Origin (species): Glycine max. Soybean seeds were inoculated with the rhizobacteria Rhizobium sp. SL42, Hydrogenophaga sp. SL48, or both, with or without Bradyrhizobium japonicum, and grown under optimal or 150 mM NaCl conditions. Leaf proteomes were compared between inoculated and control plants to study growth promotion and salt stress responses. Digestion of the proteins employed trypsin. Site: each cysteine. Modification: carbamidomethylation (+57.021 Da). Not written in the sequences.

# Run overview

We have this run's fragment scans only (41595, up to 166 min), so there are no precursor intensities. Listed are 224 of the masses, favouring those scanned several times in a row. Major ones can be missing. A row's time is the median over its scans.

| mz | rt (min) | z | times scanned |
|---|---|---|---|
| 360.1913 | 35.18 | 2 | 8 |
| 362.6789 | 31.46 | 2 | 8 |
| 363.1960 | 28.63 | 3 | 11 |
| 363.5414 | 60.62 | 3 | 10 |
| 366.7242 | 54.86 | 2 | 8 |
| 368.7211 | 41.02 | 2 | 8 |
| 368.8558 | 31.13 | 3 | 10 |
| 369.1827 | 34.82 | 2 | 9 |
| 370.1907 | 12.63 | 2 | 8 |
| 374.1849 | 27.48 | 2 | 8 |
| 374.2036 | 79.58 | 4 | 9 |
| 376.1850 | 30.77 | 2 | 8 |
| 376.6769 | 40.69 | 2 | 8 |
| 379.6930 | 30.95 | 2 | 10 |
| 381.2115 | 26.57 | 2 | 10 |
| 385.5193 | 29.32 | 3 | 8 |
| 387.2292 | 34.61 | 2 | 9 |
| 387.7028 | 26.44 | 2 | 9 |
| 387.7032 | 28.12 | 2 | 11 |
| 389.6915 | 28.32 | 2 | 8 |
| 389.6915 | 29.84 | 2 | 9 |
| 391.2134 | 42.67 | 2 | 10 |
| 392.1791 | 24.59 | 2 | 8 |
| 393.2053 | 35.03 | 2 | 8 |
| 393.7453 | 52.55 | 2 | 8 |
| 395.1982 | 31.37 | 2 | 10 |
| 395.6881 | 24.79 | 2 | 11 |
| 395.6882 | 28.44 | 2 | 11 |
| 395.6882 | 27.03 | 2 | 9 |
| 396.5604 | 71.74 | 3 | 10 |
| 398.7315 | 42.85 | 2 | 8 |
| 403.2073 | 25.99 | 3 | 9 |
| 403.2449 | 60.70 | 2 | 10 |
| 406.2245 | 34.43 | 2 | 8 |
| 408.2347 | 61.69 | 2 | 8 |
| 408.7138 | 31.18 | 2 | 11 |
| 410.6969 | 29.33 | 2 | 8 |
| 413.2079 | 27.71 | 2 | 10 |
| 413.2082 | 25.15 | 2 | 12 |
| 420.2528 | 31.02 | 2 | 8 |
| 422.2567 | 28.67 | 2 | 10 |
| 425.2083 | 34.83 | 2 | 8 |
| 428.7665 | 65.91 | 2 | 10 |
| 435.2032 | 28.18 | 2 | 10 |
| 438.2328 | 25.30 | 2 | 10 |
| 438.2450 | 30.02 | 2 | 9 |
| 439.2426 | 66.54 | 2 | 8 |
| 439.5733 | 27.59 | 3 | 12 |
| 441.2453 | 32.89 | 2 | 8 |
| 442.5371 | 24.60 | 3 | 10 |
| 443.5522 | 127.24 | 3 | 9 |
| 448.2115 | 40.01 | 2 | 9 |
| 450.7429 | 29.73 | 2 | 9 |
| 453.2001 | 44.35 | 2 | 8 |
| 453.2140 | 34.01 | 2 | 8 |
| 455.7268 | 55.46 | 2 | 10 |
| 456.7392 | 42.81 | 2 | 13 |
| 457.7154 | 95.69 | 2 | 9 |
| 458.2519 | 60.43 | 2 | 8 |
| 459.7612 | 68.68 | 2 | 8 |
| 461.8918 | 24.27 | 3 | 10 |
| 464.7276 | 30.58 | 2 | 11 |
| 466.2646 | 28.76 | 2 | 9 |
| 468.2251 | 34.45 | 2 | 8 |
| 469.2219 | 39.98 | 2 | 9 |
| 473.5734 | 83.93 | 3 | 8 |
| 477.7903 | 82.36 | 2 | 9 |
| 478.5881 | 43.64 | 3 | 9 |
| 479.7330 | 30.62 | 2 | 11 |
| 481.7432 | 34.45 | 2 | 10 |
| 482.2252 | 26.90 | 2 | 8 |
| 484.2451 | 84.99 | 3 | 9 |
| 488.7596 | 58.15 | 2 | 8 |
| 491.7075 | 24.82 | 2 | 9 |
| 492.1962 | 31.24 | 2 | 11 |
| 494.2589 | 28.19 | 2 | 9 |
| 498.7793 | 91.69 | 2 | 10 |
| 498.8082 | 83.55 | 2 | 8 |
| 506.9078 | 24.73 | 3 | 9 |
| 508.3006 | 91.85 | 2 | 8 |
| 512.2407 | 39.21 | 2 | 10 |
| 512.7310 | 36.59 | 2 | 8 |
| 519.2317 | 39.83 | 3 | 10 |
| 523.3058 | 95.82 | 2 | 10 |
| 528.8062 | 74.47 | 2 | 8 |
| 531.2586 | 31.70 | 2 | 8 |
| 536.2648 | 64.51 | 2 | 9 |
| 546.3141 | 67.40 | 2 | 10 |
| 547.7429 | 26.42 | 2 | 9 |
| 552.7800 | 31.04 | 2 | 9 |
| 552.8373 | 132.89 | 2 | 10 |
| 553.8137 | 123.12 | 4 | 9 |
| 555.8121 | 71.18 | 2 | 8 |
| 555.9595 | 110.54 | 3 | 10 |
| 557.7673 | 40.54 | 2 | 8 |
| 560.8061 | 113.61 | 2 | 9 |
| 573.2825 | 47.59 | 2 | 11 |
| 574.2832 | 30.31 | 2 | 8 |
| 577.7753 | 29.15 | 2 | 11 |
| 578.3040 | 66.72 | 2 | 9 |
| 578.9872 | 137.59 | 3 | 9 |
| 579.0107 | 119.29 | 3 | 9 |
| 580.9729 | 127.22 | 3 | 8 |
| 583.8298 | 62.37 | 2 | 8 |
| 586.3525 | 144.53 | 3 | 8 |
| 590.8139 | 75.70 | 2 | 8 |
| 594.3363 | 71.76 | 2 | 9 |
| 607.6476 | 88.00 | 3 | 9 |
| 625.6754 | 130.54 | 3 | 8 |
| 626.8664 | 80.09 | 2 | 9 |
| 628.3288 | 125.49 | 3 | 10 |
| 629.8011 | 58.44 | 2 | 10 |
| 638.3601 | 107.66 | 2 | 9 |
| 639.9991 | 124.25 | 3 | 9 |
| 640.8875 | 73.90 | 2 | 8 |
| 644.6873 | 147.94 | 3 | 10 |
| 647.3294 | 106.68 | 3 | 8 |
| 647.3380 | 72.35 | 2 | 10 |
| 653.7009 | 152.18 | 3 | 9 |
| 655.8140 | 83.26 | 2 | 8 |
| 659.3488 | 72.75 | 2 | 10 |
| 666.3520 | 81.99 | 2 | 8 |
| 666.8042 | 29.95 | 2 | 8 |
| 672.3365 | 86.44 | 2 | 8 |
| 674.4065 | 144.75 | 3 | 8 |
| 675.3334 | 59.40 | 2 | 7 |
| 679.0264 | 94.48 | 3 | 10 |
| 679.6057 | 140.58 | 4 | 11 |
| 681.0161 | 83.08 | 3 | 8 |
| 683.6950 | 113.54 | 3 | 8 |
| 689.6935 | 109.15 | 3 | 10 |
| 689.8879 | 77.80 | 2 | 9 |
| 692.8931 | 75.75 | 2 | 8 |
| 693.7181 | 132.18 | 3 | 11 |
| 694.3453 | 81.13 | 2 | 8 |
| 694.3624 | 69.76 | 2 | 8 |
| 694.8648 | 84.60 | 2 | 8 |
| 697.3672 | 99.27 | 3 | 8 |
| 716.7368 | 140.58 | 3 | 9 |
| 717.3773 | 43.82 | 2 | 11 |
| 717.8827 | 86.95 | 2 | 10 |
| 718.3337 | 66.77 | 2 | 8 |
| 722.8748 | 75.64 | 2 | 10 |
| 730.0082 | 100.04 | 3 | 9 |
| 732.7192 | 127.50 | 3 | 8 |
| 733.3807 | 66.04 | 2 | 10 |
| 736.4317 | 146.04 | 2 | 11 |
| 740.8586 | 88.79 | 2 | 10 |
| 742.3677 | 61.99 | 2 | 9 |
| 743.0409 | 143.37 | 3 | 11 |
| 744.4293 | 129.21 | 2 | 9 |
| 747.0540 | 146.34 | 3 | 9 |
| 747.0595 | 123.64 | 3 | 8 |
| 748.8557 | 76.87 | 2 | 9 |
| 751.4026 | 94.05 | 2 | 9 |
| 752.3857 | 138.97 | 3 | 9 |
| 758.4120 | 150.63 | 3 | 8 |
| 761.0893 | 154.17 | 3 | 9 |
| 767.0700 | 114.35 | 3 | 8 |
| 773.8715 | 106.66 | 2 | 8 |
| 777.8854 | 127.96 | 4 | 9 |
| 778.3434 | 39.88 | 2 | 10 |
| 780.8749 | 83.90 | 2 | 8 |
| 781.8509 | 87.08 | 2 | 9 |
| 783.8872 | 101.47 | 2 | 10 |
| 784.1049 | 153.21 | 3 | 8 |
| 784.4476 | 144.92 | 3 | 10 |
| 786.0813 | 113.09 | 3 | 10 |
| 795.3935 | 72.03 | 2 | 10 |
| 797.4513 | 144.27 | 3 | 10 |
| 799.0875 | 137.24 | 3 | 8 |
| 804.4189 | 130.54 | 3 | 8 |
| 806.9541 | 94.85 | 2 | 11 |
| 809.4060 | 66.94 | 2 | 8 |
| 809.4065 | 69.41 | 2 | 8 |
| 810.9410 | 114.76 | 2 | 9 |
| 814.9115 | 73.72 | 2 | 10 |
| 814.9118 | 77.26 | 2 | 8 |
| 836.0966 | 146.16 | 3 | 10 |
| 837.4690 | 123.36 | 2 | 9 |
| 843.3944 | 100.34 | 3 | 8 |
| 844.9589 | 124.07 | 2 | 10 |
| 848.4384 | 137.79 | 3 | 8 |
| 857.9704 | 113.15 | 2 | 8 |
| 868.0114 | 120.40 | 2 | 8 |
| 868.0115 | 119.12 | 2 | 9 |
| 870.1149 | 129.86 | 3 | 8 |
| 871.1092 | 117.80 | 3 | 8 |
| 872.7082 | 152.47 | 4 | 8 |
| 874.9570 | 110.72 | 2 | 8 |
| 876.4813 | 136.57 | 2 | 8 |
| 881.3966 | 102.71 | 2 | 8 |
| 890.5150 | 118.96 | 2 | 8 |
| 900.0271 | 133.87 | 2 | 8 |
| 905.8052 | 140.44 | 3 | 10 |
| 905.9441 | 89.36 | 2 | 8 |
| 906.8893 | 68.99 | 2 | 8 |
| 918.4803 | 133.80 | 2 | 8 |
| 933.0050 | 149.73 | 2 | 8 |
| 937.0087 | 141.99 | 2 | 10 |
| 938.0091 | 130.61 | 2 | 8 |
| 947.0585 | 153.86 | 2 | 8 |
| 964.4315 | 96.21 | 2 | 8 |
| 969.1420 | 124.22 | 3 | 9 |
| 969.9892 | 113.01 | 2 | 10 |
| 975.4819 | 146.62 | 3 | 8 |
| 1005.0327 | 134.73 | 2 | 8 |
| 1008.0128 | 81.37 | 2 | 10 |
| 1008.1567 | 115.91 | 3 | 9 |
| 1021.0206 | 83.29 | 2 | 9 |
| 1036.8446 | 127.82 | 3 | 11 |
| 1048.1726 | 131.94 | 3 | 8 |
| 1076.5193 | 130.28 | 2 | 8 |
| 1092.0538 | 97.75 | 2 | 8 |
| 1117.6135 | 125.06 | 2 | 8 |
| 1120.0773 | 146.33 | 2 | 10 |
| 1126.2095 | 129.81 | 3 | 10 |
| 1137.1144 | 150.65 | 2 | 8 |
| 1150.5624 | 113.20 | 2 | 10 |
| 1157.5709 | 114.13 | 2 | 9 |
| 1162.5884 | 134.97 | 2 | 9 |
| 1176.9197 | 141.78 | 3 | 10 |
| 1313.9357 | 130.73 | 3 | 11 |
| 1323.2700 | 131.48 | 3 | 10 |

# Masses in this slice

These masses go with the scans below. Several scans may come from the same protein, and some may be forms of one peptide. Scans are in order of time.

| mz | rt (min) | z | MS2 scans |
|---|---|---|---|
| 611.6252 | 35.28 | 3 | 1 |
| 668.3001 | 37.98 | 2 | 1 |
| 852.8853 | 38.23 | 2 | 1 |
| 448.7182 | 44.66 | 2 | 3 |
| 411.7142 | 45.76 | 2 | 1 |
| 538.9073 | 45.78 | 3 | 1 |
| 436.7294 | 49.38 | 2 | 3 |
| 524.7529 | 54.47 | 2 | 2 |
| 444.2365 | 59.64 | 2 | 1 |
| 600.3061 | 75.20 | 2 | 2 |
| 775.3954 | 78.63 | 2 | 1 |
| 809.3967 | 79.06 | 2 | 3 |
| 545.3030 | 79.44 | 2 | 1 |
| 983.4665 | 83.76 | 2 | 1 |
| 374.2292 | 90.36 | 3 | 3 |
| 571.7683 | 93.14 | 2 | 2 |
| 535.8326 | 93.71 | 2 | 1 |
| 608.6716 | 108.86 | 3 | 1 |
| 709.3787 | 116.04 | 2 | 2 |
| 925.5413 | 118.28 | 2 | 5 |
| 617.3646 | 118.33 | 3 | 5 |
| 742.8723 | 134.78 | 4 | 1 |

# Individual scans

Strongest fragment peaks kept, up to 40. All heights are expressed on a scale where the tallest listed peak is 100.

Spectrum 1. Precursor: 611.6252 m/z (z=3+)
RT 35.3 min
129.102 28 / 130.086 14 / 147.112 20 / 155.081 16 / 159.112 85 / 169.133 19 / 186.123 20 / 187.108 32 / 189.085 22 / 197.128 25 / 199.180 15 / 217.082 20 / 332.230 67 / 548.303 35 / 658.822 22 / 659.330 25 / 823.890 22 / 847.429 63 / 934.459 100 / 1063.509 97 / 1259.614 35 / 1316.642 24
Annotation: [(147.112, "y1 +K"), (332.230, "y3 +GK"), (548.303, "y5 +TD"), (847.429, "y8 +GNQ"), (934.459, "y9 +S"), (1063.509, "y10 +E"), (1259.614, "y12 +PV"), (1316.642, "y13 +G"), (658.822, "y13++"), (823.890, "y16++ +SEN"), (187.108, "b2 +VS"), (129.102, "y1-H2O"), (130.086, "y1-NH3"), (659.330, "y6-NH3"), (159.112, "a2"), (155.081, "internal-GP"), (169.133, "internal-PV-CO"), (186.123, "internal-GK"), (189.085, "internal-SE-CO"), (197.128, "internal-PV"), (217.082, "internal-SE")]
Peptide call: VSSENGPVESGNQTDGKK
P(correct): 99%
Source protein: Aspartyl aminopeptidase (LOC100781379, I1KC56)

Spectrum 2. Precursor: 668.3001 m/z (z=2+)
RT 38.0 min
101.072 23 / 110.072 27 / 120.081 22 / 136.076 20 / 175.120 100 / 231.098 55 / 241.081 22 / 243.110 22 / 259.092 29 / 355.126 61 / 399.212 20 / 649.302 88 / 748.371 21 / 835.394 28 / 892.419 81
Annotation: [(175.120, "y1 +R"), (399.212, "y3 +SH"), (649.302, "y5 +SY"), (748.371, "y6 +V"), (835.394, "y7 +S"), (892.419, "y8 +G"), (259.092, "b2 +EE"), (241.081, "b2-H2O"), (355.126, "b3-H2O"), (231.098, "a2"), (243.110, "internal-NAG"), (110.072, "imm. H"), (136.076, "imm. Y")]
Peptide call: EENAGSVSYSHR
P(correct): 99%
Source protein: Aspartyl aminopeptidase (LOC100781379, I1KC56)

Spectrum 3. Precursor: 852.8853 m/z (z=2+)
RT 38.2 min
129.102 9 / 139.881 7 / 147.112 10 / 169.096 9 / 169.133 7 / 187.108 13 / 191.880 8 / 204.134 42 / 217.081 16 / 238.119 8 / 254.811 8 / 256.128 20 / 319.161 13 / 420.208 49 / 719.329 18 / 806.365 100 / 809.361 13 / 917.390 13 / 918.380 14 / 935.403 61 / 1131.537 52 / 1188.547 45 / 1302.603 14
Compared with scan 1, the neutral mass is about 128.10 Da lighter. The peaks in common include scan 1's b2 and y1. Shifted by that mass: that scan's y3 to 204.134 (y2 here), y5 to 420.208 (y4 here), y8 to 719.329 (y7 here), y9 to 806.365 (y8 here), y10 to 935.403 (y9 here).
Annotation: [(147.112, "y1 +K"), (204.134, "y2 +G"), (319.161, "y3 +D"), (420.208, "y4 +T"), (719.329, "y7 +GNQ"), (806.365, "y8 +S"), (935.403, "y9 +E"), (1131.537, "y11 +PV"), (1188.547, "y12 +G"), (1302.603, "y13 +N"), (187.108, "b2 +VS"), (129.102, "y1-H2O"), (917.390, "y9-H2O"), (918.380, "y9-NH3"), (169.096, "b2-H2O"), (256.128, "b3-H2O"), (217.081, "internal-SE")]
Peptide call: VSSENGPVESGNQTDGK
P(correct): 99%
Source protein: Aspartyl aminopeptidase (LOC100781379, I1KC56)

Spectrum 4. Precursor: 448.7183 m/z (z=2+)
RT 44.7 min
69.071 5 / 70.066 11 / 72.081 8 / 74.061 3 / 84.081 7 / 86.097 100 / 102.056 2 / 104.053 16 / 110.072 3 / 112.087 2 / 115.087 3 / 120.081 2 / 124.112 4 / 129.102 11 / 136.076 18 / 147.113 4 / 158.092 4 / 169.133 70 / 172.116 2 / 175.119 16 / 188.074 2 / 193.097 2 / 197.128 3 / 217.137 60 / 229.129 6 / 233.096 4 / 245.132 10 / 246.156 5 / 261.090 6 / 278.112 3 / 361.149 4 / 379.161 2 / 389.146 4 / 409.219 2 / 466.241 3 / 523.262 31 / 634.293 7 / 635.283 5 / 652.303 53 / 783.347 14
Annotation: [(175.119, "y1 +R"), (246.156, "y2 +A"), (409.219, "y3 +Y"), (466.241, "y4 +G"), (523.262, "y5 +G"), (652.303, "y6 +E"), (783.347, "y7 +M"), (245.132, "b2 +IM"), (158.092, "y1-NH3"), (229.129, "y2-NH3"), (634.293, "y6-H2O"), (635.283, "y6-NH3"), (217.137, "a2"), (233.096, "internal-ME-CO"), (261.090, "internal-ME"), (278.112, "internal-GGY"), (86.097, "imm. L/I"), (102.056, "imm. E"), (104.053, "imm. M"), (112.087, "imm. R-NH3"), (136.076, "imm. Y")]
Peptide call: IMEGGYAR
P(correct): 99%
Source protein: Arginase (AG1, O49046)

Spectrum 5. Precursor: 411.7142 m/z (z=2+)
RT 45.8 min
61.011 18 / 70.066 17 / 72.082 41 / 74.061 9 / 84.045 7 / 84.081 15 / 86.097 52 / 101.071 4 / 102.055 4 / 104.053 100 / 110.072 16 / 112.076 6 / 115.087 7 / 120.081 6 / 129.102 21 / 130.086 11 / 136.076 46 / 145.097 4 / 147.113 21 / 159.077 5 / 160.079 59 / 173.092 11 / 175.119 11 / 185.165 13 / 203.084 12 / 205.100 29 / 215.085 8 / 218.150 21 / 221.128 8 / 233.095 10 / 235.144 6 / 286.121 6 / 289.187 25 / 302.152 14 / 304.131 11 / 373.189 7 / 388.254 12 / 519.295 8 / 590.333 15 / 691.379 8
Annotation: [(147.113, "y1 +K"), (218.150, "y2 +A"), (289.187, "y3 +A"), (388.254, "y4 +V"), (519.295, "y5 +M"), (590.333, "y6 +A"), (691.379, "y7 +T"), (233.095, "b2 +MT"), (304.131, "b3 +A"), (129.102, "y1-H2O"), (130.086, "y1-NH3"), (215.085, "b2-H2O"), (286.121, "b3-H2O"), (205.100, "a2"), (145.097, "internal-TA-CO"), (173.092, "internal-TA"), (203.084, "internal-AM"), (302.152, "internal-AMV"), (373.189, "internal-AMVA"), (72.082, "imm. V"), (74.061, "imm. T"), (84.081, "imm. K-NH3"), (104.053, "imm. M")]
Peptide call: MTAMVAAK
P(correct): 99%
Source protein: Arginase (AG1, O49046)

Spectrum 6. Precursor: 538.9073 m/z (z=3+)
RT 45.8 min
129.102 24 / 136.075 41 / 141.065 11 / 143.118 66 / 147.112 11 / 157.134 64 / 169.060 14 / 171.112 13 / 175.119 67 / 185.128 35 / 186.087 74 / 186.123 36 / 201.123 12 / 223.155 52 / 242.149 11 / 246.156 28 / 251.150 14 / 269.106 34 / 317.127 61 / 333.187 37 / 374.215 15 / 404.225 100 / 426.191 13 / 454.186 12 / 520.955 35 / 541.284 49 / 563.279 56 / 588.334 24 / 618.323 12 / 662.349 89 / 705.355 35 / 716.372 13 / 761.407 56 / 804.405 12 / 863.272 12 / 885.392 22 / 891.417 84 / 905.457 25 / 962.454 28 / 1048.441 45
Annotation: [(175.119, "y1 +R"), (246.156, "y2 +A"), (333.187, "y3 +S"), (404.225, "y4 +A"), (541.284, "y5 +H"), (1048.441, "y9"), (186.087, "b2 +AN"), (317.127, "b3 +M"), (454.186, "b4 +H"), (169.060, "b2-NH3"), (426.191, "a4"), (136.075, "imm. Y")]
Peptide call: ANMHIYNDDHASAR
P(correct): 99%
Source protein: Uncharacterized protein (LOC100778644, I1NA14)
Probable co-eluting peptide: LAGESESNLR, 2+, precursor 538.27. Ions: b2 185.128, b3 242.149, y5 618.323, y6 705.355, y8 891.417, y9 962.454

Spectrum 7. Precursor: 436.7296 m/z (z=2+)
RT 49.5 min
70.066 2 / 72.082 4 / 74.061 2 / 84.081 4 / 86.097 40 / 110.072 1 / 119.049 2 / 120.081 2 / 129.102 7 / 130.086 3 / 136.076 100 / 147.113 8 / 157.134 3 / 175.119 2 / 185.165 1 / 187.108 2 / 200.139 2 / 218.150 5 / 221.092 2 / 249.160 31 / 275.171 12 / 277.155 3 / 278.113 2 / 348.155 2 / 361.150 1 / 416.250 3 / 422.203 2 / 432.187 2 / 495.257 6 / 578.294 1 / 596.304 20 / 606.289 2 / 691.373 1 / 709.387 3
Annotation: [(147.113, "y1 +K"), (218.150, "y2 +A"), (275.171, "y3 +G"), (495.257, "y5 +GY"), (596.304, "y6 +T"), (709.387, "y7 +L"), (277.155, "b2 +YL"), (129.102, "y1-H2O"), (130.086, "y1-NH3"), (200.139, "y2-H2O"), (578.294, "y6-H2O"), (691.373, "y7-H2O"), (249.160, "a2"), (221.092, "internal-GY"), (278.113, "internal-GYG"), (74.061, "imm. T"), (84.081, "imm. K-NH3"), (86.097, "imm. L/I"), (136.076, "imm. Y")]
Peptide call: YLTGYGAK
P(correct): 99%
Source protein: Phosphoglycerate kinase (LOC100802480, A0A368UH36)

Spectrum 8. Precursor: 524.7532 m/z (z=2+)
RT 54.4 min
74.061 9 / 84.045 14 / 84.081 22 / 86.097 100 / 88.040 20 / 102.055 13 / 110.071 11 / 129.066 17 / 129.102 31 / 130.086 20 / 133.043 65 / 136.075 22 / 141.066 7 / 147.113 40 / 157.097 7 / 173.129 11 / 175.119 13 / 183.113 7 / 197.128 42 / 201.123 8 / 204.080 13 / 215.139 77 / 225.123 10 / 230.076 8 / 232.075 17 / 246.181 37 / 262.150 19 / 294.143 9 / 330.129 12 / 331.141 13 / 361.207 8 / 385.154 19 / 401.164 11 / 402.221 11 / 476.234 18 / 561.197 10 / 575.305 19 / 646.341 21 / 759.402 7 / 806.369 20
Annotation: [(147.113, "y1 +K"), (246.181, "y2 +V"), (361.207, "y3 +D"), (476.234, "y4 +D"), (575.305, "y5 +V"), (646.341, "y6 +A"), (806.369, "y7 +C"), (129.102, "y1-H2O"), (130.086, "y1-NH3"), (225.123, "b2-H2O"), (385.154, "b3-H2O"), (102.055, "a1"), (215.139, "a2"), (204.080, "internal-CA-CO"), (232.075, "internal-CA"), (330.129, "internal-VDD"), (331.141, "internal-CAV"), (401.164, "internal-AVDD"), (84.045, "imm. E-H2O"), (84.081, "imm. K-NH3"), (86.097, "imm. L/I"), (88.040, "imm. D"), (133.043, "imm. C(cam)")]
Peptide call: EICAVDDVK
P(correct): 99%
Source protein: Aspartyl aminopeptidase (LOC100781379, I1KC56)

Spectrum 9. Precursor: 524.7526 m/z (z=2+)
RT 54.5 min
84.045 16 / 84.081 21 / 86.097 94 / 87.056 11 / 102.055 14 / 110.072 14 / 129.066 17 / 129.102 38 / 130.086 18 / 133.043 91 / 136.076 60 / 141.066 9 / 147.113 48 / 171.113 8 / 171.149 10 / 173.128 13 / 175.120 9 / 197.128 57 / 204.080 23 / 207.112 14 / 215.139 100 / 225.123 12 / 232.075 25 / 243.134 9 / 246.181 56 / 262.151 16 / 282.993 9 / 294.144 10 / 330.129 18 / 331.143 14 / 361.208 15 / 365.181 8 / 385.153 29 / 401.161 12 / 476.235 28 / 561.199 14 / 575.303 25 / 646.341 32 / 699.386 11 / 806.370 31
The same precursor as scan 8 and at about the same time. The peaks in common include scan 8's y1, y2, y3, y4, y5, y6 and y7.
Annotation: [(147.113, "y1 +K"), (246.181, "y2 +V"), (361.208, "y3 +D"), (476.235, "y4 +D"), (575.303, "y5 +V"), (646.341, "y6 +A"), (806.370, "y7 +C"), (243.134, "b2 +EI"), (129.102, "y1-H2O"), (130.086, "y1-NH3"), (225.123, "b2-H2O"), (385.153, "b3-H2O"), (102.055, "a1"), (215.139, "a2"), (171.113, "internal-AV"), (204.080, "internal-CA-CO"), (232.075, "internal-CA"), (330.129, "internal-VDD"), (331.143, "internal-CAV"), (84.045, "imm. E-H2O"), (84.081, "imm. K-NH3"), (86.097, "imm. L/I"), (133.043, "imm. C(cam)")]
Peptide call: EICAVDDVK
P(correct): 99%
Source protein: Aspartyl aminopeptidase (LOC100781379, I1KC56)

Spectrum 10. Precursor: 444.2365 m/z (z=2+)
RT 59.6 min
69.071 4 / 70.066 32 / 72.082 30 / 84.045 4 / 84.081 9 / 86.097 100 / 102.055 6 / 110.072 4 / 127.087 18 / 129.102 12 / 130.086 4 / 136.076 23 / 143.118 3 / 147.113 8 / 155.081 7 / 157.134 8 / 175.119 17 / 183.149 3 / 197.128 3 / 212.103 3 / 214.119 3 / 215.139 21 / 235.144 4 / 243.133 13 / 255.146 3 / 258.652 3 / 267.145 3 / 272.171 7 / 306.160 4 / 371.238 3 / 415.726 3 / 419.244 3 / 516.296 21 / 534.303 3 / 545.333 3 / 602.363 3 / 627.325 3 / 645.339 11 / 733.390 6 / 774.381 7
Annotation: [(175.119, "y1 +R"), (306.160, "y2 +M"), (419.244, "y3 +I"), (516.296, "y4 +P"), (258.652, "y4++"), (645.339, "y5 +E"), (774.381, "y6 +E"), (243.133, "b2 +IE"), (627.325, "y5-H2O"), (215.139, "a2"), (70.066, "imm. P"), (84.045, "imm. E-H2O"), (86.097, "imm. L/I"), (102.055, "imm. E")]
Peptide call: IEEPIMR
P(correct): 99%
Source protein: Aspartyl aminopeptidase (LOC100781379, I1KC56)

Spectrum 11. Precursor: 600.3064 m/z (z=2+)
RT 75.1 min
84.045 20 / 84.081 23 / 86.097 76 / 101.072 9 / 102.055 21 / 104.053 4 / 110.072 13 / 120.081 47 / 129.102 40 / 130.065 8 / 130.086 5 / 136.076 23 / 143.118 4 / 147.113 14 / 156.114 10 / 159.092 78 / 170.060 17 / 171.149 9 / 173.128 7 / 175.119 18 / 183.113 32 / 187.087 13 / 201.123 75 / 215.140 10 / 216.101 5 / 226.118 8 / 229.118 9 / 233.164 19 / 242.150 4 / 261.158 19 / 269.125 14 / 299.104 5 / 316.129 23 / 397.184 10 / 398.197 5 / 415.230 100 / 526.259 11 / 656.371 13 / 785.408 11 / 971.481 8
Annotation: [(147.113, "y1 +K"), (261.158, "y2 +N"), (415.230, "y4 +PG"), (656.371, "y6 +LQ"), (785.408, "y7 +E"), (971.481, "y8 +W"), (229.118, "b2 +EV"), (129.102, "y1-H2O"), (130.086, "y1-NH3"), (398.197, "y4-NH3"), (526.259, "y5-NH3"), (397.184, "b3-H2O"), (102.055, "a1"), (201.123, "a2"), (226.118, "internal-QP"), (242.150, "internal-LQ"), (269.125, "internal-PGN"), (316.129, "internal-WE"), (84.045, "imm. E-H2O"), (84.081, "imm. K-NH3"), (86.097, "imm. L/I"), (101.072, "imm. Q"), (159.092, "imm. W")]
Peptide call: EVWELQPGNK
P(correct): 99%
Source protein: Aspartyl aminopeptidase (LOC100781379, I1KC56)

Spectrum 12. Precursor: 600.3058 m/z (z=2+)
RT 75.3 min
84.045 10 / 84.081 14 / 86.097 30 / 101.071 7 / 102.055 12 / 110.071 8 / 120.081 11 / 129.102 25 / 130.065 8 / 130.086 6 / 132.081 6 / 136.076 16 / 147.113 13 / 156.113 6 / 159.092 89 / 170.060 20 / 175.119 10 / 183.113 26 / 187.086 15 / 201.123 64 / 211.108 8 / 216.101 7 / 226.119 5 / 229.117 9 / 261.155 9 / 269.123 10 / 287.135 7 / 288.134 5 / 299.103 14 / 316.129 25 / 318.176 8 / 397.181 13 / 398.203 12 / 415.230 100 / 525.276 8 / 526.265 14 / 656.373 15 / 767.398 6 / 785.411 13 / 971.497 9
The same precursor as scan 11 and at about the same time. The peaks in common include scan 11's b2, y1, y2, y4, y6, y7 and y8.
Annotation: [(147.113, "y1 +K"), (261.155, "y2 +N"), (318.176, "y3 +G"), (415.230, "y4 +P"), (656.373, "y6 +LQ"), (785.411, "y7 +E"), (971.497, "y8 +W"), (229.117, "b2 +EV"), (129.102, "y1-H2O"), (130.086, "y1-NH3"), (398.203, "y4-NH3"), (526.265, "y5-NH3"), (767.398, "y7-H2O"), (211.108, "b2-H2O"), (397.181, "b3-H2O"), (102.055, "a1"), (201.123, "a2"), (226.119, "internal-QP"), (269.123, "internal-PGN"), (288.134, "internal-WE-CO"), (316.129, "internal-WE"), (84.045, "imm. E-H2O"), (84.081, "imm. K-NH3"), (86.097, "imm. L/I"), (101.071, "imm. Q"), (159.092, "imm. W")]
Peptide call: EVWELQPGNK
P(correct): 99%
Source protein: Aspartyl aminopeptidase (LOC100781379, I1KC56)

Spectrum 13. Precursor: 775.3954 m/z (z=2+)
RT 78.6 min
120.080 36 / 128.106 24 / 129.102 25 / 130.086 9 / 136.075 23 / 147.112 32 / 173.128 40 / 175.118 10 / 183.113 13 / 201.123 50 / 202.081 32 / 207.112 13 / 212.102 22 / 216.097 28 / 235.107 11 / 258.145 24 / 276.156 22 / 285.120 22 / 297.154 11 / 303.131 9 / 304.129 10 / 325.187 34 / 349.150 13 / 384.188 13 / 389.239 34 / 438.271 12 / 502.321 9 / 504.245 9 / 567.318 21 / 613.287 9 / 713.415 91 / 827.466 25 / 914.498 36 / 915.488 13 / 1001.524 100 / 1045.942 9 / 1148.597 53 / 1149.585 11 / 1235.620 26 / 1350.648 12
Annotation: [(147.112, "y1 +K"), (276.156, "y2 +E"), (389.239, "y3 +L"), (502.321, "y4 +L"), (713.415, "y6 +PN"), (827.466, "y7 +N"), (914.498, "y8 +S"), (1001.524, "y9 +S"), (1148.597, "y10 +F"), (1235.620, "y11 +S"), (201.123, "b2 +VT"), (129.102, "y1-H2O"), (130.086, "y1-NH3"), (258.145, "y2-H2O"), (183.113, "b2-H2O"), (297.154, "b3-H2O"), (384.188, "b4-H2O"), (173.128, "a2"), (202.081, "internal-NS"), (207.112, "internal-SF-CO"), (212.102, "internal-NP"), (216.097, "internal-TN"), (235.107, "internal-SF"), (285.120, "internal-TNS-H2O"), (303.131, "internal-TNS"), (325.187, "internal-PNL"), (349.150, "internal-NSF"), (438.271, "internal-PNLL"), (120.080, "imm. F")]
Peptide call: VTNSFSSNPNLLEK
P(correct): 99%
Source protein: Aspartyl aminopeptidase (LOC100781379, I1KC56)

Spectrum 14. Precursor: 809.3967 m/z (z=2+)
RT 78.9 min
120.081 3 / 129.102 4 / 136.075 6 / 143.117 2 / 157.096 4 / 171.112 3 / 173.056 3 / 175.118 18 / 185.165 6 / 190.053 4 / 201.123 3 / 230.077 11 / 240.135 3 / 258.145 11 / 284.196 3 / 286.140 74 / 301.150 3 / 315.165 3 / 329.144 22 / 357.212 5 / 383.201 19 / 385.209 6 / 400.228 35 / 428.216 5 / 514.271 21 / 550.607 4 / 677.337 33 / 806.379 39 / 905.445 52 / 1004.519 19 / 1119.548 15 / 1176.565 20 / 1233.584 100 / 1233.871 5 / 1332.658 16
Annotation: [(175.118, "y1 +R"), (400.228, "y3 +PQ"), (514.271, "y4 +N"), (677.337, "y5 +Y"), (806.379, "y6 +E"), (905.445, "y7 +V"), (1004.519, "y8 +V"), (1119.548, "y9 +D"), (1176.565, "y10 +G"), (1233.584, "y11 +G"), (1332.658, "y12 +V"), (173.056, "b2 +GD"), (286.140, "b3 +I"), (385.209, "b4 +V"), (383.201, "y3-NH3"), (258.145, "a3"), (357.212, "a4"), (129.102, "internal-VG-CO"), (157.096, "internal-VG"), (230.077, "internal-GGD"), (329.144, "internal-VGGD"), (136.075, "imm. Y")]
Peptide call: GDIVGGDVVEYNPQR
P(correct): 99%
Source protein: Arginase (AG1, O49046)

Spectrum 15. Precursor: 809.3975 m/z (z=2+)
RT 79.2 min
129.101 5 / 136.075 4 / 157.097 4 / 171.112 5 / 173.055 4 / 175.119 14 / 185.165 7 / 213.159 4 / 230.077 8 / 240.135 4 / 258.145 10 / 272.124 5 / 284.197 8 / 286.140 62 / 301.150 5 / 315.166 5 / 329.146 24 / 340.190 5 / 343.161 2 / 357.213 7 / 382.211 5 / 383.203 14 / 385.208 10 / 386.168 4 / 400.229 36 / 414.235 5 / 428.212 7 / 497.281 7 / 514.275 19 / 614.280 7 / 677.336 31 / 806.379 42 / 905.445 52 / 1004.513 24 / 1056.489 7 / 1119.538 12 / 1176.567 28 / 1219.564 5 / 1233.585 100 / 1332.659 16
The same precursor as scan 14 and at about the same time. Recurring here: scan 14's y5, y6, y7, y8, y9, y10, y11 and y12.
Annotation: [(175.119, "y1 +R"), (400.229, "y3 +PQ"), (514.275, "y4 +N"), (677.336, "y5 +Y"), (806.379, "y6 +E"), (905.445, "y7 +V"), (1004.513, "y8 +V"), (1119.538, "y9 +D"), (1176.567, "y10 +G"), (1233.585, "y11 +G"), (1332.659, "y12 +V"), (173.055, "b2 +GD"), (286.140, "b3 +I"), (385.208, "b4 +V"), (614.280, "b7 +GGD"), (383.203, "y3-NH3"), (258.145, "a3"), (357.213, "a4"), (129.101, "internal-VG-CO"), (157.097, "internal-VG"), (185.165, "internal-IV-CO"), (213.159, "internal-IV"), (230.077, "internal-GGD"), (272.124, "internal-GDV"), (329.146, "internal-VGGD"), (136.075, "imm. Y")]
Peptide call: GDIVGGDVVEYNPQR
P(correct): 99%
Source protein: Arginase (AG1, O49046)

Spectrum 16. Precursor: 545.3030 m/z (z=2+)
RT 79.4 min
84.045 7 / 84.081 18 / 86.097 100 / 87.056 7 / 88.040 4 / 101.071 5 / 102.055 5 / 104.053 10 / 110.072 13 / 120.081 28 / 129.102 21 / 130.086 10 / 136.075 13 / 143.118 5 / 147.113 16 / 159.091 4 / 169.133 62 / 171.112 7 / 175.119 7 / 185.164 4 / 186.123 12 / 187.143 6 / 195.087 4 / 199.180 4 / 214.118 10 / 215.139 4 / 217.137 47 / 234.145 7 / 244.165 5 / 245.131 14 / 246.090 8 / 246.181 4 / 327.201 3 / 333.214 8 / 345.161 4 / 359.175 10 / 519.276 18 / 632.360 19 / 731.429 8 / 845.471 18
Annotation: [(147.113, "y1 +K"), (246.181, "y2 +V"), (333.214, "y3 +S"), (519.276, "y5 +GE"), (632.360, "y6 +I"), (731.429, "y7 +V"), (845.471, "y8 +N"), (245.131, "b2 +LM"), (359.175, "b3 +N"), (129.102, "y1-H2O"), (130.086, "y1-NH3"), (217.137, "a2"), (143.118, "internal-IG-CO"), (171.112, "internal-IG"), (186.123, "internal-NV-CO"), (214.118, "internal-NV"), (246.090, "internal-MN"), (327.201, "internal-NVI"), (345.161, "internal-MNV"), (84.045, "imm. E-H2O"), (84.081, "imm. K-NH3"), (86.097, "imm. L/I"), (87.056, "imm. N"), (102.055, "imm. E"), (104.053, "imm. M")]
Peptide call: LMNVIGESVK
P(correct): 99%
Source protein: a variant or close relative of Arginase (AG1, O49046)

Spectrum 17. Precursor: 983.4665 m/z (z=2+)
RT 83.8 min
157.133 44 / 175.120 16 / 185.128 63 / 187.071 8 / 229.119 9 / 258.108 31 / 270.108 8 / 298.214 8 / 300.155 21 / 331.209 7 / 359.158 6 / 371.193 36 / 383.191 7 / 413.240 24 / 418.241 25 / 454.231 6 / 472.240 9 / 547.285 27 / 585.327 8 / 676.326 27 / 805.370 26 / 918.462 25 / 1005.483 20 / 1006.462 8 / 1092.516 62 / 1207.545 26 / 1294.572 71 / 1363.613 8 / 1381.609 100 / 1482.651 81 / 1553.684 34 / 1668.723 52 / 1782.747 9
Annotation: [(175.120, "y1 +R"), (331.209, "y3 +GV"), (418.241, "y4 +S"), (547.285, "y5 +E"), (676.326, "y6 +E"), (805.370, "y7 +E"), (918.462, "y8 +L"), (1005.483, "y9 +S"), (1092.516, "y10 +S"), (1207.545, "y11 +D"), (1294.572, "y12 +S"), (1381.609, "y13 +S"), (1482.651, "y14 +T"), (1553.684, "y15 +A"), (1668.723, "y16 +D"), (185.128, "b2 +AL"), (298.214, "b3 +I"), (413.240, "b4 +D"), (585.327, "b6 +AT"), (1363.613, "y13-H2O"), (157.133, "a2"), (187.071, "internal-DA"), (229.119, "internal-ID"), (300.155, "internal-IDA")]
Peptide call: ALIDATSSDSSLEEESGVR
P(correct): 99%
Source protein: Aspartyl aminopeptidase (LOC100781379, I1KC56)

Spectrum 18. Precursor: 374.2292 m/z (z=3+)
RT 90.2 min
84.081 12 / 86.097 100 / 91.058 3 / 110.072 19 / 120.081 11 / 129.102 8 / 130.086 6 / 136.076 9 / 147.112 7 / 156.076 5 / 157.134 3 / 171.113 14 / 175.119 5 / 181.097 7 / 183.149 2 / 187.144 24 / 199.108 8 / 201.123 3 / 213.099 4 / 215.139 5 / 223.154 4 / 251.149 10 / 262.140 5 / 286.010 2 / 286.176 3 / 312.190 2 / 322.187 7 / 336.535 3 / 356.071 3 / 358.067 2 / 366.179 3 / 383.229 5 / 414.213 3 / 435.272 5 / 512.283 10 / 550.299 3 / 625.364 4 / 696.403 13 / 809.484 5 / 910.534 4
Annotation: [(147.112, "y1 +K"), (262.140, "y2 +D"), (512.283, "y4 +HL"), (625.364, "y5 +I"), (696.403, "y6 +A"), (809.484, "y7 +L"), (910.534, "y8 +T"), (336.535, "y9+++ +P"), (312.190, "b3 +IPT"), (129.102, "y1-H2O"), (130.086, "y1-NH3"), (183.149, "a2"), (171.113, "internal-PT-CO"), (181.097, "internal-PT-H2O"), (187.144, "internal-TL-CO"), (199.108, "internal-PT"), (215.139, "internal-TL"), (223.154, "internal-IH-CO"), (251.149, "internal-IH"), (286.176, "internal-TLA"), (322.187, "internal-AIH"), (366.179, "internal-HLD"), (383.229, "internal-PTLA"), (435.272, "internal-LAIH"), (84.081, "imm. K-NH3"), (86.097, "imm. L/I"), (110.072, "imm. H")]
Peptide call: IPTLAIHLDK
P(correct): 99%
Source protein: Aspartyl aminopeptidase (LOC100781379, I1KC56)

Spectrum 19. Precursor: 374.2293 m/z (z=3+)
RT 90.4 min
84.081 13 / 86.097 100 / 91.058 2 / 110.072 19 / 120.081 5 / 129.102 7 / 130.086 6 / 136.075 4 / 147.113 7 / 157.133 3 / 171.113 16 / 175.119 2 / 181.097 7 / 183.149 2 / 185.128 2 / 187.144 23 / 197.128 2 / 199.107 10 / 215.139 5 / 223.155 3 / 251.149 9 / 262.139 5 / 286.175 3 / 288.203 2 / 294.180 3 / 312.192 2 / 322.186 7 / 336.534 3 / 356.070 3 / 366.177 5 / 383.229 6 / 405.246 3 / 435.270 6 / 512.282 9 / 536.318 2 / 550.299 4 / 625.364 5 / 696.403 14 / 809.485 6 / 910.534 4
The same precursor as scan 18 and at about the same time. The peaks in common include that scan's y1, y2, y4, y5, y6, y7, y8 and y9+++.
Annotation: [(147.113, "y1 +K"), (262.139, "y2 +D"), (512.282, "y4 +HL"), (625.364, "y5 +I"), (696.403, "y6 +A"), (809.485, "y7 +L"), (405.246, "y7++"), (910.534, "y8 +T"), (336.534, "y9+++ +P"), (312.192, "b3 +IPT"), (129.102, "y1-H2O"), (130.086, "y1-NH3"), (294.180, "b3-H2O"), (183.149, "a2"), (157.133, "internal-LA-CO"), (171.113, "internal-PT-CO"), (181.097, "internal-PT-H2O"), (185.128, "internal-LA"), (187.144, "internal-TL-CO"), (197.128, "internal-TL-H2O"), (199.107, "internal-PT"), (215.139, "internal-TL"), (223.155, "internal-IH-CO"), (251.149, "internal-IH"), (286.175, "internal-TLA"), (322.186, "internal-AIH"), (366.177, "internal-HLD"), (383.229, "internal-PTLA"), (435.270, "internal-LAIH"), (84.081, "imm. K-NH3"), (86.097, "imm. L/I"), (110.072, "imm. H")]
Peptide call: IPTLAIHLDK
P(correct): 99%
Source protein: Aspartyl aminopeptidase (LOC100781379, I1KC56)

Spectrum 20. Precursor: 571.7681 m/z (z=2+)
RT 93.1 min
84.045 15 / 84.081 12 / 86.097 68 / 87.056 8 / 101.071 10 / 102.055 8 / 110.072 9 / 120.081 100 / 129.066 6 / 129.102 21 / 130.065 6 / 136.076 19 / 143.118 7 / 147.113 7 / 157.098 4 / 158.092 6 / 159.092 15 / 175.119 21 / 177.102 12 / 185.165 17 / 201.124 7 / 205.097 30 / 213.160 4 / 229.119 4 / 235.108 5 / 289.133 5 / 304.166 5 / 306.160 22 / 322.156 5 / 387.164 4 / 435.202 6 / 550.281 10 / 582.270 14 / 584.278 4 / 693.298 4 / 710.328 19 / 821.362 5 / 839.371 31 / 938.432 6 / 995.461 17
Annotation: [(175.119, "y1 +R"), (306.160, "y2 +M"), (435.202, "y3 +E"), (582.270, "y4 +F"), (710.328, "y5 +Q"), (839.371, "y6 +E"), (938.432, "y7 +V"), (995.461, "y8 +G"), (205.097, "b2 +FG"), (304.166, "b3 +V"), (158.092, "y1-NH3"), (289.133, "y2-NH3"), (693.298, "y5-NH3"), (821.362, "y6-H2O"), (177.102, "a2"), (129.102, "internal-GV-CO"), (157.098, "internal-GV"), (201.124, "internal-VE-CO"), (229.119, "internal-VE"), (84.045, "imm. E-H2O"), (101.071, "imm. Q"), (102.055, "imm. E"), (120.081, "imm. F")]
Peptide call: FGVEQFEMR
P(correct): 99%
Source protein: Arginase (AG1, O49046)

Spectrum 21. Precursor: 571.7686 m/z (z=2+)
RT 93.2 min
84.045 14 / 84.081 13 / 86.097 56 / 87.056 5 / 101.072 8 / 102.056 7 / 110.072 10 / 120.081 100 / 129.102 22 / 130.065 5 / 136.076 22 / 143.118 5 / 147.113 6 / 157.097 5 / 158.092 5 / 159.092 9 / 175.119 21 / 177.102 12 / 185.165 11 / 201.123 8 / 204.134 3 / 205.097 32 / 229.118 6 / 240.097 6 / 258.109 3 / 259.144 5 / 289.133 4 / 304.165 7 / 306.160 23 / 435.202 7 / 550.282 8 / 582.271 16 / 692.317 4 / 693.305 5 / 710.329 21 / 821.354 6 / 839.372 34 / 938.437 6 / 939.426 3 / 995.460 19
The same precursor as scan 20 and at about the same time. Shared peaks include scan 20's y1, y2, y3, y4, y5, y6, y7 and y8.
Annotation: [(175.119, "y1 +R"), (306.160, "y2 +M"), (435.202, "y3 +E"), (582.271, "y4 +F"), (710.329, "y5 +Q"), (839.372, "y6 +E"), (938.437, "y7 +V"), (995.460, "y8 +G"), (205.097, "b2 +FG"), (304.165, "b3 +V"), (158.092, "y1-NH3"), (289.133, "y2-NH3"), (692.317, "y5-H2O"), (693.305, "y5-NH3"), (821.354, "y6-H2O"), (177.102, "a2"), (129.102, "internal-GV-CO"), (157.097, "internal-GV"), (201.123, "internal-VE-CO"), (229.118, "internal-VE"), (240.097, "internal-EQ-H2O"), (258.109, "internal-EQ"), (84.045, "imm. E-H2O"), (101.072, "imm. Q"), (102.056, "imm. E"), (120.081, "imm. F")]
Peptide call: FGVEQFEMR
P(correct): 99%
Source protein: Arginase (AG1, O49046)

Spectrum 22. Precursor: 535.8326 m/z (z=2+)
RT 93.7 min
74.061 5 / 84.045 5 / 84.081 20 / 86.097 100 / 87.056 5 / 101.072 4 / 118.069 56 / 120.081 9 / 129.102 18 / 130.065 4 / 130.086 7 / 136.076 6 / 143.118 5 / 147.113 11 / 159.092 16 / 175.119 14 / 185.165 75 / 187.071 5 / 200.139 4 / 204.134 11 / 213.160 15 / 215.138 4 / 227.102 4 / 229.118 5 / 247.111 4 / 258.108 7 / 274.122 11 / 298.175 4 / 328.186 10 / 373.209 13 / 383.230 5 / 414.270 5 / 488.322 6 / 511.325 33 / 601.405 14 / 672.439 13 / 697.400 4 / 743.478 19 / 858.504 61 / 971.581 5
Annotation: [(175.119, "y1 +R"), (488.322, "y4 +TLV"), (601.405, "y5 +L"), (672.439, "y6 +A"), (743.478, "y7 +A"), (858.504, "y8 +D"), (971.581, "y9 +I"), (213.160, "b2 +VI"), (328.186, "b3 +D"), (185.165, "a2"), (187.071, "internal-DA"), (215.138, "internal-LT"), (229.118, "internal-ID"), (258.108, "internal-DAA"), (74.061, "imm. T"), (86.097, "imm. L/I")]
Peptide call: VIDAALTLVR
P(correct): 99%
Source protein: Arginase (AG1, O49046)

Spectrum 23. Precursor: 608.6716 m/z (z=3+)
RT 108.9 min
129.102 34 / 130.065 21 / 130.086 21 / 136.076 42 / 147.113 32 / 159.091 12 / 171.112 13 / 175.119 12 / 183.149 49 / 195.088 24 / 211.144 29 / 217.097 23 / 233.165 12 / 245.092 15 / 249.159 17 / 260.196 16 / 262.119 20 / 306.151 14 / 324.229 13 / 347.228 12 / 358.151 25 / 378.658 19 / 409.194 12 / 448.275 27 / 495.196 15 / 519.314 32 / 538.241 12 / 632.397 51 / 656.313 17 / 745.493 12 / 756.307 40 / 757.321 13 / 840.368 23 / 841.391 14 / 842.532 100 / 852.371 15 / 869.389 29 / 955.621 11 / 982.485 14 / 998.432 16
Annotation: [(147.113, "y1 +K"), (260.196, "y2 +L"), (347.228, "y3 +S"), (448.275, "y4 +T"), (519.314, "y5 +A"), (632.397, "y6 +L"), (842.532, "y8 +PI"), (955.621, "y9 +I"), (262.119, "b2 +FN"), (756.307, "b6"), (378.658, "b6++"), (869.389, "b7 +L"), (982.485, "b8 +I"), (129.102, "y1-H2O"), (130.086, "y1-NH3"), (245.092, "b2-NH3"), (358.151, "b3-H2O"), (852.371, "b7-NH3"), (841.391, "a7"), (183.149, "internal-IP-CO"), (211.144, "internal-IP"), (324.229, "internal-LIP"), (495.196, "internal-NENH")]
Peptide call: FNNENHLIPILATSLK
P(correct): 99%
Source protein: Aspartyl aminopeptidase (LOC100781379, I1KC56)

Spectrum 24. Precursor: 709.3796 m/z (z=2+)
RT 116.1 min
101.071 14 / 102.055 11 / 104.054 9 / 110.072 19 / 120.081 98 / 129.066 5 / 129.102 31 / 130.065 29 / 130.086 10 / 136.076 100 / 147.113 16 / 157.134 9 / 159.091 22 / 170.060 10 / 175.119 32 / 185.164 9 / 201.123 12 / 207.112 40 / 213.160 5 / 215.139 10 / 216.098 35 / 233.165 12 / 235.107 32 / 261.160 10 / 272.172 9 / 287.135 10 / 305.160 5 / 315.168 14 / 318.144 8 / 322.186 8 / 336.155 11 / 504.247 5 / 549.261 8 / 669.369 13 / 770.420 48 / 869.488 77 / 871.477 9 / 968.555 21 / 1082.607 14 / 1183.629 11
Annotation: [(175.119, "y1 +R"), (322.186, "y2 +F"), (669.369, "y5 +SFI"), (770.420, "y6 +T"), (869.488, "y7 +V"), (968.555, "y8 +V"), (1082.607, "y9 +N"), (1183.629, "y10 +T"), (235.107, "b2 +YA"), (336.155, "b3 +T"), (549.261, "b5 +NV"), (305.160, "y2-NH3"), (318.144, "b3-H2O"), (207.112, "a2"), (201.123, "internal-VT"), (216.098, "internal-TN"), (233.165, "internal-FI-CO"), (261.160, "internal-FI"), (287.135, "internal-ATN"), (315.168, "internal-TNV"), (120.081, "imm. F"), (136.076, "imm. Y")]
Peptide call: YATNVVTSFIFR
P(correct): 99%
Source protein: Aspartyl aminopeptidase (LOC100781379, I1KC56)

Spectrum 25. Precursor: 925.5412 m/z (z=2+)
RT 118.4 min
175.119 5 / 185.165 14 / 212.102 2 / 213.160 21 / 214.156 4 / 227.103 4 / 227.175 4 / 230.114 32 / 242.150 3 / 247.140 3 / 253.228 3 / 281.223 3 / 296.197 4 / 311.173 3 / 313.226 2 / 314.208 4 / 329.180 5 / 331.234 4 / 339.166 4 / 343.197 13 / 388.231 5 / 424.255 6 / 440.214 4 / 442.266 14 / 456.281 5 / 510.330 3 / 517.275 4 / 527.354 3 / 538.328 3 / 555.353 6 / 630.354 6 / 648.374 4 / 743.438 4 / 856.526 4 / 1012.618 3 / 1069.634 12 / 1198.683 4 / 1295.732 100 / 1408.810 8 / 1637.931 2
Annotation: [(175.119, "y1 +R"), (388.231, "y3 +NV"), (517.275, "y4 +E"), (630.354, "y5 +L"), (743.438, "y6 +L"), (856.526, "y7 +L"), (1012.618, "y9 +GV"), (1069.634, "y10 +G"), (1198.683, "y11 +E"), (1295.732, "y12 +P"), (648.374, "y12++"), (1408.810, "y13 +L"), (1637.931, "y15 +TQ"), (213.160, "b2 +LV"), (314.208, "b3 +T"), (442.266, "b4 +Q"), (555.353, "b5 +L"), (296.197, "b3-H2O"), (424.255, "b4-H2O"), (538.328, "b5-NH3"), (185.165, "a2"), (527.354, "a5"), (212.102, "internal-TQ-H2O"), (214.156, "internal-QL-CO"), (227.103, "internal-PE"), (227.175, "internal-LL"), (230.114, "internal-TQ"), (242.150, "internal-QL"), (311.173, "internal-VTQ-H2O"), (329.180, "internal-VTQ"), (343.197, "internal-TQL"), (440.214, "internal-PEGGV")]
Peptide call: LVTQLPEGGVLLLENVR
P(correct): 99%
Source protein: Phosphoglycerate kinase (LOC100802480, A0A368UH36)

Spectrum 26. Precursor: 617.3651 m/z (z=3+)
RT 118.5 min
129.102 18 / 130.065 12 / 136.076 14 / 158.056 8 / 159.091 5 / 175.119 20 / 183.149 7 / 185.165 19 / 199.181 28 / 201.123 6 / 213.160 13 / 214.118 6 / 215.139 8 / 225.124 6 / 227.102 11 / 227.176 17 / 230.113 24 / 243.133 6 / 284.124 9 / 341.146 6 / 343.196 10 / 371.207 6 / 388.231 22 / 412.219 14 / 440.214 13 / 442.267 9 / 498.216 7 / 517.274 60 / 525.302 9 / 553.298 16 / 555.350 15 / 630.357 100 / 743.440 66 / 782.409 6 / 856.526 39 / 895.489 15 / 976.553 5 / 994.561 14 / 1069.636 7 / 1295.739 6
Same neutral mass as scan 25, in a different charge state and at about the same time. Recurring here: scan 25's y1, y3, y4, y5, y6, y7, y10 and y12.
Annotation: [(175.119, "y1 +R"), (388.231, "y3 +NV"), (517.274, "y4 +E"), (630.357, "y5 +L"), (743.440, "y6 +L"), (856.526, "y7 +L"), (1069.636, "y10 +GGV"), (1295.739, "y12 +PE"), (213.160, "b2 +LV"), (442.267, "b4 +TQ"), (555.350, "b5 +L"), (895.489, "b9"), (994.561, "b10 +V"), (371.207, "y3-NH3"), (976.553, "b10-H2O"), (185.165, "a2"), (199.181, "internal-LL-CO"), (201.123, "internal-VT"), (214.118, "internal-NV"), (215.139, "internal-LE-CO"), (225.124, "internal-LE-H2O"), (227.102, "internal-PE"), (227.176, "internal-LL"), (230.113, "internal-TQ"), (243.133, "internal-LE"), (284.124, "internal-PEG"), (341.146, "internal-PEGG"), (343.196, "internal-TQL"), (440.214, "internal-PEGGV"), (553.298, "internal-PEGGVL")]
Peptide call: LVTQLPEGGVLLLENVR
P(correct): 99%
Source protein: Phosphoglycerate kinase (LOC100802480, A0A368UH36)

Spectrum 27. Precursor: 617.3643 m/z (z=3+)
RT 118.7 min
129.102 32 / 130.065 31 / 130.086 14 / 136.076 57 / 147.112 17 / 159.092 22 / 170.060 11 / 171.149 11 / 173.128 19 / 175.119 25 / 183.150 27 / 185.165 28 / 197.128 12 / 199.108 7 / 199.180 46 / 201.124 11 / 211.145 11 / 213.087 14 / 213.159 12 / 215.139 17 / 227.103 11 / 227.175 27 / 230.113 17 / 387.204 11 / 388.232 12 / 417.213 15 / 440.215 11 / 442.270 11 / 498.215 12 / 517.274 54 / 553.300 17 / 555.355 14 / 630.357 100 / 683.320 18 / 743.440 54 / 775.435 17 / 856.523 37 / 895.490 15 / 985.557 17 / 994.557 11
Same precursor as scan 26 and at about the same time. Recurring here: that scan's b9, b10, y1, y3, y4, y5, y6 and y7.
Annotation: [(175.119, "y1 +R"), (388.232, "y3 +NV"), (517.274, "y4 +E"), (630.357, "y5 +L"), (743.440, "y6 +L"), (856.523, "y7 +L"), (213.159, "b2 +LV"), (442.270, "b4 +TQ"), (555.355, "b5 +L"), (895.490, "b9"), (994.557, "b10 +V"), (185.165, "a2"), (173.128, "internal-VT-CO"), (183.150, "internal-LP-CO"), (199.108, "internal-PE-CO"), (199.180, "internal-LL-CO"), (201.124, "internal-VT"), (211.145, "internal-LP"), (227.103, "internal-PE"), (227.175, "internal-LL"), (230.113, "internal-TQ"), (440.215, "internal-PEGGV"), (553.300, "internal-PEGGVL")]
Peptide call: LVTQLPEGGVLLLENVR
P(correct): 99%
Source protein: Phosphoglycerate kinase (LOC100802480, A0A368UH36)

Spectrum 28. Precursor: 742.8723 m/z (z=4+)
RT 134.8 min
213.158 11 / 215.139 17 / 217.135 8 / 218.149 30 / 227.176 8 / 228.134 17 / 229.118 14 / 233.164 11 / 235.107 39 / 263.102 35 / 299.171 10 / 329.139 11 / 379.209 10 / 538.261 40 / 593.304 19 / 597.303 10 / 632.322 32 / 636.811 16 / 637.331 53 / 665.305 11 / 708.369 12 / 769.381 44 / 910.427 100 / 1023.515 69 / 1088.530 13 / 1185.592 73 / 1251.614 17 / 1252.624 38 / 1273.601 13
Annotation: [(218.149, "y2 +AK"), (632.322, "y6"), (769.381, "y7 +H"), (1088.530, "y10 +TAF"), (1185.592, "y11 +P"), (593.304, "y11++"), (636.811, "y12++ +S"), (229.118, "b2 +LD"), (538.261, "b5 +THA"), (637.331, "b6 +V"), (708.369, "b7 +A"), (910.427, "b9 +SD"), (1023.515, "b10 +L"), (1251.614, "b12 +ID"), (227.176, "internal-LI"), (228.134, "internal-LN"), (235.107, "internal-DF-CO"), (263.102, "internal-DF"), (299.171, "internal-LNA"), (379.209, "internal-HAVA")]
Peptide call: LDTHAVASDLIDFLNASPTAFHAVDEAK
P(correct): 90%
Source protein: Aspartyl aminopeptidase (LOC100781379, I1KC56)

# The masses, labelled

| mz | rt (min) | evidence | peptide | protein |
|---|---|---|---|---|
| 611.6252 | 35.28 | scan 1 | VSSENGPVESGNQTDGKK | Aspartyl aminopeptidase (I1KC56) |
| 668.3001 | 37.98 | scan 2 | EENAGSVSYSHR | Aspartyl aminopeptidase (I1KC56) |
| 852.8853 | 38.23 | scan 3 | VSSENGPVESGNQTDGK | Aspartyl aminopeptidase (I1KC56) |
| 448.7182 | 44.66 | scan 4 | IMEGGYAR | AG1 |
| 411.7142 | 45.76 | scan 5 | MTAMVAAK | AG1 |
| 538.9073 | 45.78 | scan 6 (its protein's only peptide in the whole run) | ANMHIYNDDHASAR | Uncharacterized protein (I1NA14) (rests on one peptide) |
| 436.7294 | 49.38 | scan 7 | YLTGYGAK | Phosphoglycerate kinase (A0A368UH36) |
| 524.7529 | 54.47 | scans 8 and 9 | EICAVDDVK | Aspartyl aminopeptidase (I1KC56) |
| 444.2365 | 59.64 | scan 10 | IEEPIMR | Aspartyl aminopeptidase (I1KC56) |
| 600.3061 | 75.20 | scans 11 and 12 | EVWELQPGNK | Aspartyl aminopeptidase (I1KC56) |
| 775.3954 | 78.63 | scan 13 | VTNSFSSNPNLLEK | Aspartyl aminopeptidase (I1KC56) |
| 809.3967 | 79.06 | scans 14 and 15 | GDIVGGDVVEYNPQR | AG1 |
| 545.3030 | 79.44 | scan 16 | LMNVIGESVK | a variant or close relative of AG1 |
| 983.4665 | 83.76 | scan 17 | ALIDATSSDSSLEEESGVR | Aspartyl aminopeptidase (I1KC56) |
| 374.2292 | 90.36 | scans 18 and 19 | IPTLAIHLDK | Aspartyl aminopeptidase (I1KC56) |
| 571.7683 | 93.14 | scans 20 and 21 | FGVEQFEMR | AG1 |
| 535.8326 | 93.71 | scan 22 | VIDAALTLVR | AG1 |
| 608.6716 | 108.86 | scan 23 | FNNENHLIPILATSLK | Aspartyl aminopeptidase (I1KC56) |
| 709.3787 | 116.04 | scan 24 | YATNVVTSFIFR | Aspartyl aminopeptidase (I1KC56) |
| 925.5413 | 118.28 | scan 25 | LVTQLPEGGVLLLENVR | Phosphoglycerate kinase (A0A368UH36) |
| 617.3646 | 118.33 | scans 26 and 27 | LVTQLPEGGVLLLENVR | Phosphoglycerate kinase (A0A368UH36) |
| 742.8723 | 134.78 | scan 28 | LDTHAVASDLIDFLNASPTAFHAVDEAK | Aspartyl aminopeptidase (I1KC56) |

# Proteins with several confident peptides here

- Scans 1, 2, 3, 8, 9, 10, 11, 12, 13, 17, 18, 19, 23, 24 and 28: 12 peptides of Aspartyl aminopeptidase (LOC100781379, I1KC56). These scans cover residues 5-32, 47-56, 137-148, 152-168, 176-191, 197-214, 285-303, 333-346, 392-403 and 455-463 of its 487 residues.
- Scans 4, 5, 14, 15, 16, 20, 21 and 22: 6 peptides of Arginase (AG1, O49046) or of its close relatives.
- Scans 7, 25, 26 and 27: 2 peptides of Phosphoglycerate kinase (LOC100802480, A0A368UH36). These scans cover residues 51-58 and 106-122 of its 401 residues.